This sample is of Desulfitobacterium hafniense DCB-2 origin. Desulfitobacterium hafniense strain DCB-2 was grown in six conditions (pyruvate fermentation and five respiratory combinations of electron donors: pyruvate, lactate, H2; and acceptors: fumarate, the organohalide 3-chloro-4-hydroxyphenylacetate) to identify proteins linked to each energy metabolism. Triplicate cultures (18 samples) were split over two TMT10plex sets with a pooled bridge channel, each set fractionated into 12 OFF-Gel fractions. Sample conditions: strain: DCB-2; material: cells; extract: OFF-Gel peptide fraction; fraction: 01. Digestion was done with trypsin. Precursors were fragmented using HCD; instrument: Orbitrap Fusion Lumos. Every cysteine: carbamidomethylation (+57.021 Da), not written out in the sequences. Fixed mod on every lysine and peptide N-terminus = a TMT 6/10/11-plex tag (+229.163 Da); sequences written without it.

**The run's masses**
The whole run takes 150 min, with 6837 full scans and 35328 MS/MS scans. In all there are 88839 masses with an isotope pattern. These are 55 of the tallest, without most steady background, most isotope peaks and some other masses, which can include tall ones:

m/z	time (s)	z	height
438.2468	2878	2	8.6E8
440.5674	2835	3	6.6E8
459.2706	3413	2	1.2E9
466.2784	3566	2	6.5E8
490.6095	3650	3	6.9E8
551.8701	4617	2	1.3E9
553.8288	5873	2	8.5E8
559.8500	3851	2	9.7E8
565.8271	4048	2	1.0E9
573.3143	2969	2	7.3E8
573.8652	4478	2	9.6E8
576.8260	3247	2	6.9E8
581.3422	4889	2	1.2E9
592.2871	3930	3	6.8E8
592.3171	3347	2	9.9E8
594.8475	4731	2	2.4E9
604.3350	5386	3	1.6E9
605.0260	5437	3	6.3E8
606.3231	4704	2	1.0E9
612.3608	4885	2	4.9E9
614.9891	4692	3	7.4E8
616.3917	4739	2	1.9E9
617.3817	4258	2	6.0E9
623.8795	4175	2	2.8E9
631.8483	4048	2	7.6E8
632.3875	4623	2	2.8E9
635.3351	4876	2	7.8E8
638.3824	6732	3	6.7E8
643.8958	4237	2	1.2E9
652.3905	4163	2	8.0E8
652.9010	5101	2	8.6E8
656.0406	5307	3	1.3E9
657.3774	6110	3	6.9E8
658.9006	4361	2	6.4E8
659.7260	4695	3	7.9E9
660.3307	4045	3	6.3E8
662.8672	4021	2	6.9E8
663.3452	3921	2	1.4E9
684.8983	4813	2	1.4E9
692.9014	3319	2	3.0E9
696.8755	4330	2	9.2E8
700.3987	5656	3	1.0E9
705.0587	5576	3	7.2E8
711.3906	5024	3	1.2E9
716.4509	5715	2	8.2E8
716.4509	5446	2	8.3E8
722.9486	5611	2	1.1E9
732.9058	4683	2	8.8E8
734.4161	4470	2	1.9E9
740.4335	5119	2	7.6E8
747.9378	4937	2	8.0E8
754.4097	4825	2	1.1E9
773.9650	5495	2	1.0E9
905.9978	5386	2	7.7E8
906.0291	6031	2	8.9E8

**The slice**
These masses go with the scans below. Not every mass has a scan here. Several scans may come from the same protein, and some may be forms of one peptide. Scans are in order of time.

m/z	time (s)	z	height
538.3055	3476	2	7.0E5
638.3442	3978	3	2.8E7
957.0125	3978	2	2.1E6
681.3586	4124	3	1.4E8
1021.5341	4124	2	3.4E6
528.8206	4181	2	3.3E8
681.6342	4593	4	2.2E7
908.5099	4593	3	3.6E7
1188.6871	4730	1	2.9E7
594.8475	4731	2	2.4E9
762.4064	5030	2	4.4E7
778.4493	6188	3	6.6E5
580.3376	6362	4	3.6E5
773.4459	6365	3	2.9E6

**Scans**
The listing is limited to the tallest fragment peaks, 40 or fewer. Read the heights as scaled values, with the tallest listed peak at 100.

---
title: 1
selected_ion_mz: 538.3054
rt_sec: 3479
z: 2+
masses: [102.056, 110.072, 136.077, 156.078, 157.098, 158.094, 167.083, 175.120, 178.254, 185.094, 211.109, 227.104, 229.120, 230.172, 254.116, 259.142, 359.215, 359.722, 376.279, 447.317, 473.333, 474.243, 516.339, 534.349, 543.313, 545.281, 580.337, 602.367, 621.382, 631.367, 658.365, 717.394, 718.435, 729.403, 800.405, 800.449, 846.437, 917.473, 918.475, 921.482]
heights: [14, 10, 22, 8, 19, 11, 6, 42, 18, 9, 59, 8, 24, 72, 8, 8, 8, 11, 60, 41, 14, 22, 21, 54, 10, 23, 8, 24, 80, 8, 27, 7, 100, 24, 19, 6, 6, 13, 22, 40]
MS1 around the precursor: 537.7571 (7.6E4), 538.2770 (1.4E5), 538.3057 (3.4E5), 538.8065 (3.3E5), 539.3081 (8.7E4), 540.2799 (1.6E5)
Best match: EDALAATR 99%
Ions assigned: 175.12 is y1 +R | 602.37 is y6 | 717.39 is y7 +D | 359.22 is b1 +E | 474.24 is b2 +D | 545.28 is b3 +A | 658.37 is b4 +L | 729.40 is b5 +A | 800.45 is b6 +A | 158.09 is y1-NH3 | 259.14 is y2-NH3 | 102.06 is Imm-E | 230.17 is whole tag

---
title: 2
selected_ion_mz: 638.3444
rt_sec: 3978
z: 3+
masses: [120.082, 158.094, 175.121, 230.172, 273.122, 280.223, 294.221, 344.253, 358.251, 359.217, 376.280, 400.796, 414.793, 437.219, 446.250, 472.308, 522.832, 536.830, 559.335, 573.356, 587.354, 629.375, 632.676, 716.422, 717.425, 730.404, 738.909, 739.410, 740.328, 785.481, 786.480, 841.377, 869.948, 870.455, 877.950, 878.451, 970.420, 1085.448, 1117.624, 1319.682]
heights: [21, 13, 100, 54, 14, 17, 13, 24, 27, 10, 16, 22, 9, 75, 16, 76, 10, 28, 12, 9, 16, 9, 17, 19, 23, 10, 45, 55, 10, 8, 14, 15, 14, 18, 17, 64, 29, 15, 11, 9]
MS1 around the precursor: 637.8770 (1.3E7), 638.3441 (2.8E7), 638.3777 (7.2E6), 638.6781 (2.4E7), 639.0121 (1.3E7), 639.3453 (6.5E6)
Best match: KQIDETTSDFDR 99%
Ions assigned: 175.12 is y1 +R | 437.22 is y3 +FD | 740.33 is y6 +TSD | 841.38 is y7 +T | 970.42 is y8 +E | 1085.45 is y9 +D | 294.22 is b1²⁺ +K | 358.25 is b2²⁺ +Q | 414.79 is b3²⁺ +I | 472.31 is b4²⁺ +D | 536.83 is b5²⁺ +E | 587.35 is b6²⁺ +T | 738.91 is b9²⁺ +TSD | 158.09 is y1-NH3 | 273.12 is y2-NH3 | 632.68 is precursor-NH3³⁺ | 120.08 is Imm-F | 230.17 is whole tag | 739.41 is b9²⁺ iso1

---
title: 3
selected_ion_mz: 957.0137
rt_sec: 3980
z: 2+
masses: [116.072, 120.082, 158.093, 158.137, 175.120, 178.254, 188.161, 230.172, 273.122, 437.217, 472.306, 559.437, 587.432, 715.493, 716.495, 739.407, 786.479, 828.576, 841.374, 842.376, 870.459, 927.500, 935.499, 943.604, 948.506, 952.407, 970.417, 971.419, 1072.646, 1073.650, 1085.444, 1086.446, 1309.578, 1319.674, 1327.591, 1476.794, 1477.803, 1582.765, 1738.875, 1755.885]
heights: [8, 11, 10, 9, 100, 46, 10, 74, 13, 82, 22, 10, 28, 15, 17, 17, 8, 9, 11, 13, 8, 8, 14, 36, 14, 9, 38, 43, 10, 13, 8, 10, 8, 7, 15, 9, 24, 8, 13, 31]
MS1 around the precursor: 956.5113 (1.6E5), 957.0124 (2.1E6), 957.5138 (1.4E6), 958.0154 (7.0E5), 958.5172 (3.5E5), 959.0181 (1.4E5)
Same neutral mass as scan 2, at another charge and at about the same time. Shared peaks include that scan's y1, y3, y7, y8 and y9.
Best match: KQIDETTSDFDR 99%
Ions assigned: 175.12 is y1 +R | 437.22 is y3 +FD | 841.37 is y7 | 970.42 is y8 +E | 1085.44 is y9 +D | 587.43 is b1 +K | 715.49 is b2 +Q | 828.58 is b3 +I | 943.60 is b4 +D | 1072.65 is b5 +E | 1476.79 is b9 | 158.09 is y1-NH3 | 273.12 is y2-NH3 | 952.41 is y8-H2O | 559.44 is a1 | 948.51 is precursor-NH3²⁺ | 120.08 is Imm-F | 230.17 is whole tag | 971.42 is y8 iso1 | 1073.65 is b5 iso1 | 1086.45 is y9 iso1

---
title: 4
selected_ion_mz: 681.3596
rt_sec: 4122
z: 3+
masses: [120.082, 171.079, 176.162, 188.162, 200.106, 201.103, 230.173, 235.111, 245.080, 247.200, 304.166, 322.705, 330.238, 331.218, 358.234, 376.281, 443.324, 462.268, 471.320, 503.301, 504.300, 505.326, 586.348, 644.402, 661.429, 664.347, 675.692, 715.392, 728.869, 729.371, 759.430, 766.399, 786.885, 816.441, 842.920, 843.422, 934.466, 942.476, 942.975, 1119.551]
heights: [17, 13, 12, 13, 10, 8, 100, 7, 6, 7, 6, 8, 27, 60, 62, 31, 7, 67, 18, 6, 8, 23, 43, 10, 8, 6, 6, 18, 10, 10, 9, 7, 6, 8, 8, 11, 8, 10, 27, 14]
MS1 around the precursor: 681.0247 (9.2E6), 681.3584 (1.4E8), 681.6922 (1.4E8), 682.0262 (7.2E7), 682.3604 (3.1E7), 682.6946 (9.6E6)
Best match: QIDETTSDFDREK 99%
Ions assigned: 376.28 is y1 +K | 505.33 is y2 +E | 661.43 is y3 +R | 331.22 is y3²⁺ | 462.27 is y5²⁺ +FD | 664.35 is y9²⁺ | 728.87 is y10²⁺ +E | 842.92 is y12²⁺ +ID | 358.23 is b1 +Q | 471.32 is b2 +I | 586.35 is b3 +D | 715.39 is b4 +E | 816.44 is b5 +T | 1119.55 is b8 +TSD | 644.40 is y3-NH3 | 322.71 is y3-NH3²⁺ | 759.43 is y4-NH3 | 330.24 is a1 | 443.32 is a2 | 675.69 is precursor-NH3³⁺ | 245.08 is internal DE | 120.08 is Imm-F | 230.17 is whole tag | 729.37 is y10²⁺ iso1 | 843.42 is y12²⁺ iso1

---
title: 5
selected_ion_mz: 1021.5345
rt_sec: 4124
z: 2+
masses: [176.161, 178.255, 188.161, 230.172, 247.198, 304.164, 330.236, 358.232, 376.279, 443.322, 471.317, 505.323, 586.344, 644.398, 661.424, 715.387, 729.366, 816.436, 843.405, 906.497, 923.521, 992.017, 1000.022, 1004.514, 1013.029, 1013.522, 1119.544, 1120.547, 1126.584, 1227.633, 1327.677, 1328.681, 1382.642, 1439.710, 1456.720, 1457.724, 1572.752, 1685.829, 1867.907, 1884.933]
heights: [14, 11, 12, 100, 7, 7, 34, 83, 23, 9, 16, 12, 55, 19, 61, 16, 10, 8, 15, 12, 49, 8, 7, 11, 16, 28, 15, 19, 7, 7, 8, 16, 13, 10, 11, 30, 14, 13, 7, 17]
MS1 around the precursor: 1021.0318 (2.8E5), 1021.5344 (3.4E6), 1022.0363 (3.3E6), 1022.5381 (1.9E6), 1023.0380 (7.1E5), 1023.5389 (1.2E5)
The same neutral mass as scan 4, in a different charge state and at about the same time. Recurring here: that scan's b2, b3, b4, b5, b8, y1, y2 and y3.
Best match: QIDETTSDFDREK 99%
Ions assigned: 376.28 is y1 +K | 505.32 is y2 +E | 661.42 is y3 +R | 923.52 is y5 +FD | 1327.68 is y9 | 1456.72 is y10 +E | 358.23 is b1 +Q | 471.32 is b2 +I | 586.34 is b3 +D | 715.39 is b4 +E | 816.44 is b5 +T | 1004.51 is b7 +TS | 1119.54 is b8 +D | 644.40 is y3-NH3 | 906.50 is y5-NH3 | 330.24 is a1 | 443.32 is a2 | 1013.03 is precursor-NH3²⁺ | 230.17 is whole tag | 1013.52 is precursor-NH3²⁺ iso1 | 1120.55 is b8 iso1

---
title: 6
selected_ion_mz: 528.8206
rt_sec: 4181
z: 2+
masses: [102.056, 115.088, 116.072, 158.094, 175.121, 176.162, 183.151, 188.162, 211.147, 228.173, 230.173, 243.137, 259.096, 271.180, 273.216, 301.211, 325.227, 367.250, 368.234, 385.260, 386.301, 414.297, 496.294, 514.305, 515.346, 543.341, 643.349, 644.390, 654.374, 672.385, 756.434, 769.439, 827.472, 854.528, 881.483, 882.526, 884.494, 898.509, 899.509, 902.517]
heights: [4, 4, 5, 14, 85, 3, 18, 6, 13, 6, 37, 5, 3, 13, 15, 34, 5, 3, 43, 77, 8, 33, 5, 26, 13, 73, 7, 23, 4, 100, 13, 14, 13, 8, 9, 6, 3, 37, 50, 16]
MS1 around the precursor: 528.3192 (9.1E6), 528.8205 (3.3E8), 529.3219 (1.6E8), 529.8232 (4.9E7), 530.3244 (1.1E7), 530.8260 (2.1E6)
Best match: ALEEPLR 99%
Ions assigned: 175.12 is y1 +R | 385.26 is y3 +PL | 514.31 is y4 +E | 643.35 is y5 +E | 756.43 is y6 +L | 301.21 is b1 +A | 414.30 is b2 +L | 543.34 is b3 +E | 672.39 is b4 +E | 769.44 is b5 +P | 882.53 is b6 +L | 158.09 is y1-NH3 | 271.18 is y2-NH3 | 367.25 is y3-H2O | 368.23 is y3-NH3 | 496.29 is y4-H2O | 654.37 is b4-H2O | 273.22 is a1 | 386.30 is a2 | 515.35 is a3 | 644.39 is a4 | 854.53 is a6 | 183.15 is internal PL-CO | 211.15 is internal PL | 243.14 is internal LE | 259.10 is internal EE | 102.06 is Imm-E | 230.17 is whole tag

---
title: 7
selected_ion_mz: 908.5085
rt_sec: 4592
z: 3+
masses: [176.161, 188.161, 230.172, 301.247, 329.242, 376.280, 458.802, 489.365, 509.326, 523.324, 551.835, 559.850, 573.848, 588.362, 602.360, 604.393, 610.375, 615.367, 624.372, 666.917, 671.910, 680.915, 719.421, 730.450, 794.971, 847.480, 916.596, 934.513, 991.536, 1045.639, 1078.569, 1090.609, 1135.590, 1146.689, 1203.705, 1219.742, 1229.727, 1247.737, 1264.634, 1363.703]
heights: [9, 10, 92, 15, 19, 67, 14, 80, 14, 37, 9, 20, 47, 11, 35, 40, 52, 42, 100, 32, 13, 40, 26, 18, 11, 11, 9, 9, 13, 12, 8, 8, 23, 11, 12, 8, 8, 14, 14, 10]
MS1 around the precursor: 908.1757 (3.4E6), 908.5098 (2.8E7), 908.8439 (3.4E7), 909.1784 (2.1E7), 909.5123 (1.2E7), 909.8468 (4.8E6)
Best match: VTKEETTIVEGSGSQDDIK 99%
Ions assigned: 376.28 is y1 +K | 489.37 is y2 +I | 604.39 is y3 +D | 719.42 is y4 +D | 847.48 is y5 +Q | 934.51 is y6 +S | 991.54 is y7 +G | 1078.57 is y8 +S | 1135.59 is y9 +G | 1264.63 is y10 +E | 1363.70 is y11 +V | 329.24 is b1 +V | 916.60 is b4 +TKE | 458.80 is b4²⁺ | 1045.64 is b5 +E | 523.32 is b5²⁺ | 1146.69 is b6 +T | 573.85 is b6²⁺ | 1247.74 is b7 +T | 624.37 is b7²⁺ | 680.92 is b8²⁺ +I | 730.45 is b9²⁺ +V | 794.97 is b10²⁺ +E | 1229.73 is b7-H2O | 615.37 is b7-H2O²⁺ | 671.91 is b8-H2O²⁺ | 301.25 is a1 | 1219.74 is a7 | 588.36 is internal TKE | 230.17 is whole tag

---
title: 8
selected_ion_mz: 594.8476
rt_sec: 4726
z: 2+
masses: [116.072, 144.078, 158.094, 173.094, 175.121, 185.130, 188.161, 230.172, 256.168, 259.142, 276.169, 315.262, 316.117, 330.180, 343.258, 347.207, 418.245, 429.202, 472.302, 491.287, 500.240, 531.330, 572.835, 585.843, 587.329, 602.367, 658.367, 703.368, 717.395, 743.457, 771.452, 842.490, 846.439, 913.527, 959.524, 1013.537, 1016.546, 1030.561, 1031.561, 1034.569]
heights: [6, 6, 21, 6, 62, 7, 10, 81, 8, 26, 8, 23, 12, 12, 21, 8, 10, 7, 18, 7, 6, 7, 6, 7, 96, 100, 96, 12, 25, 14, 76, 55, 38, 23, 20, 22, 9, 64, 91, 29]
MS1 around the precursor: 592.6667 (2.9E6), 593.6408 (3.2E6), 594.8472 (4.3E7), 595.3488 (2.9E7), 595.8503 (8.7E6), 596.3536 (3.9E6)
Against scan 1, the neutral mass is about 113.08 Da heavier. Shared peaks include that scan's y1, y6 and y7. Moved by the same mass: that scan's b1 to 472.30 (b2 here), b2 to 587.33 (b3 here), b3 to 658.37 (b4 here), b4 to 771.45 (b5 here), b5 to 842.49 (b6 here).
Best match: IEDALAATR 99%
Ions assigned: 175.12 is y1 +R | 276.17 is y2 +T | 347.21 is y3 +A | 418.25 is y4 +A | 531.33 is y5 +L | 602.37 is y6 +A | 717.40 is y7 +D | 846.44 is y8 +E | 343.26 is b1 +I | 472.30 is b2 +E | 587.33 is b3 +D | 658.37 is b4 +A | 771.45 is b5 +L | 842.49 is b6 +A | 913.53 is b7 +A | 158.09 is y1-NH3 | 259.14 is y2-NH3 | 330.18 is y3-NH3 | 315.26 is a1 | 743.46 is a5 | 585.84 is precursor-H2O²⁺ | 173.09 is internal AT | 185.13 is internal AL | 256.17 is internal ALA | 316.12 is internal EDA | 429.20 is internal EDAL | 230.17 is whole tag

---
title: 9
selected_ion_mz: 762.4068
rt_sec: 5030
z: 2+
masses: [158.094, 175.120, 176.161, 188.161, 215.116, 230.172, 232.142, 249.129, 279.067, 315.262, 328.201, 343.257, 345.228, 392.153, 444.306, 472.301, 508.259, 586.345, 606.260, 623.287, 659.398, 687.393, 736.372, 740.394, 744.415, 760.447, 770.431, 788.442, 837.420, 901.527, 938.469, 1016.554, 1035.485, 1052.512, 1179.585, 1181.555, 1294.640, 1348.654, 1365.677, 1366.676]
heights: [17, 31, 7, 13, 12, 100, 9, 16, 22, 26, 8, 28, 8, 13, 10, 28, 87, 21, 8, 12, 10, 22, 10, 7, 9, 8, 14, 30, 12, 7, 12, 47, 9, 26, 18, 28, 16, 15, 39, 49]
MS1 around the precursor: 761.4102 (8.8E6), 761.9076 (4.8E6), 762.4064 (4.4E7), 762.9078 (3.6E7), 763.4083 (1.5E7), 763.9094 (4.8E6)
Best match: LENTTIDM[+31.9898]LGR 90%
Ions assigned: 175.12 is y1 +R | 232.14 is y2 +G | 345.23 is y3 +L | 508.26 is y4 +M[+31.9898] | 623.29 is y5 +D | 736.37 is y6 +I | 837.42 is y7 +T | 938.47 is y8 +T | 1052.51 is y9 +N | 1181.56 is y10 +E | 343.26 is b1 +L | 472.30 is b2 +E | 586.35 is b3 +N | 687.39 is b4 +T | 788.44 is b5 +T | 901.53 is b6 +I | 1016.55 is b7 +D | 1179.59 is b8 +M[+31.9898] | 158.09 is y1-NH3 | 215.12 is y2-NH3 | 328.20 is y3-NH3 | 606.26 is y5-NH3 | 1035.49 is y9-NH3 | 770.43 is b5-H2O | 315.26 is a1 | 444.31 is a2 | 659.40 is a4 | 760.45 is a5 | 279.07 is internal DM[+31.9898] | 392.15 is internal IDM[+31.9898] | 230.17 is whole tag

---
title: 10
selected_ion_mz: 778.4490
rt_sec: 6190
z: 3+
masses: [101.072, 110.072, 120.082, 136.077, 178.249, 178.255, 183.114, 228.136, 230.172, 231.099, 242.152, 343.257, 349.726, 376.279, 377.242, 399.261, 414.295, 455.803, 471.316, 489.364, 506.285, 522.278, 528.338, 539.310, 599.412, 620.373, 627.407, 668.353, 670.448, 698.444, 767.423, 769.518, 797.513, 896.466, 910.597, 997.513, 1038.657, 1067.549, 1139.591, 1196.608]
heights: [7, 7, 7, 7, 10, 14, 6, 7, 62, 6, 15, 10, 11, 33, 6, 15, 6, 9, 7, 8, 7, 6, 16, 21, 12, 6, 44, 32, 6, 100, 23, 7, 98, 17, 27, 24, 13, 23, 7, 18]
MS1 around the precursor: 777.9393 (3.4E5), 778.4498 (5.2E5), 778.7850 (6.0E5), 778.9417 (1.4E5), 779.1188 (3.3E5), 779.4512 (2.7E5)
Best match: LAGGVAVIQVGAATEVEM[+31.9898]K 90%
Ions assigned: 376.28 is y1 +K | 539.31 is y2 +M[+31.9898] | 668.35 is y3 +E | 767.42 is y4 +V | 896.47 is y5 +E | 997.51 is y6 +T | 1139.59 is y8 +AA | 1196.61 is y9 +G | 343.26 is b1 +L | 414.30 is b2 +A | 471.32 is b3 +G | 528.34 is b4 +G | 627.41 is b5 +V | 698.44 is b6 +A | 797.51 is b7 +V | 910.60 is b8 +I | 1038.66 is b9 +Q | 522.28 is y2-NH3 | 599.41 is a5 | 670.45 is a6 | 769.52 is a7 | 228.14 is internal QV | 231.10 is internal TE | 242.15 is internal IQ | 101.07 is Imm-Q | 230.17 is whole tag

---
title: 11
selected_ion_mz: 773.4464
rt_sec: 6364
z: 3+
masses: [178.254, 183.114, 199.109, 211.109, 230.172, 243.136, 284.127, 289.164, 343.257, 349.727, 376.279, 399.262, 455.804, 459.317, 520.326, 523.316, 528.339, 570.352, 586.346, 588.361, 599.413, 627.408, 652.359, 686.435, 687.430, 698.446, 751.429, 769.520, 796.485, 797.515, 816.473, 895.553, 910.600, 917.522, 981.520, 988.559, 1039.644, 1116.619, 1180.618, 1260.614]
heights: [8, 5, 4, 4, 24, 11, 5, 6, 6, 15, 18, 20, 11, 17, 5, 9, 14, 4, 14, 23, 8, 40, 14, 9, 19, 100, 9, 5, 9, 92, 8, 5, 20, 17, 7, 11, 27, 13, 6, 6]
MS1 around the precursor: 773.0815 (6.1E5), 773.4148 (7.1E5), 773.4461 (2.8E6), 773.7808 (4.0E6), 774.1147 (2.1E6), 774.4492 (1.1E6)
Against scan 10, the neutral mass is about 15.01 Da lighter. Shared peaks include scan 10's b1, b4, b5, b6, b7, b8 and y1.
Best match: LAGGVAVIQ[+0.9840]VGAATEVEM[+15.9949]K 99%
Ions assigned: 376.28 is y1 +K | 523.32 is y2 +M[+15.9949] | 652.36 is y3 +E | 751.43 is y4 +V | 981.52 is y6 +TE | 1180.62 is y9 +GAA | 343.26 is b1 +L | 528.34 is b4 +AGG | 627.41 is b5 +V | 698.45 is b6 +A | 797.52 is b7 +V | 910.60 is b8 +I | 1039.64 is b9 +Q[+0.9840] | 459.32 is y2-CH4SO | 588.36 is y3-CH4SO | 687.43 is y4-CH4SO | 816.47 is y5-CH4SO | 917.52 is y6-CH4SO | 988.56 is y7-CH4SO | 1116.62 is y9-CH4SO | 599.41 is a5 | 769.52 is a7 | 243.14 is internal IQ[+0.9840] | 230.17 is whole tag

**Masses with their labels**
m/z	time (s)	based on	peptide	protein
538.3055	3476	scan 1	EDALAATR	groEL
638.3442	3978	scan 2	KQIDETTSDFDR	groEL
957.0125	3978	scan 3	KQIDETTSDFDR	groEL
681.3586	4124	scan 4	QIDETTSDFDREK	groEL
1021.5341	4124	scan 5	QIDETTSDFDREK	groEL
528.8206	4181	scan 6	ALEEPLR	groEL
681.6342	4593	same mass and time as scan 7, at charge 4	VTKEETTIVEGSGSQDDIK	groEL
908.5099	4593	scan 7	VTKEETTIVEGSGSQDDIK	groEL
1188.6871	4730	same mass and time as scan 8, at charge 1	IEDALAATR	groEL
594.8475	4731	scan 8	IEDALAATR	groEL
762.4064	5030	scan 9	LENTTIDM[+31.9898]LGR	groEL
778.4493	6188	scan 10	LAGGVAVIQVGAATEVEM[+31.9898]K	groEL
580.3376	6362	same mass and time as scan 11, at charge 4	LAGGVAVIQ[+0.9840]VGAATEVEM[+15.9949]K	groEL
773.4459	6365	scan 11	LAGGVAVIQ[+0.9840]VGAATEVEM[+15.9949]K	groEL

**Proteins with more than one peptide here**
- Scans 1, 2, 3, 4, 5, 6, 7, 8, 9, 10 and 11: 8 peptides of Chaperonin GroEL (groEL, B8FNT7). These scans cover residues 307-317, 323-341, 349-362, 370-388, 394-402 and 443-449 of its 544 residues.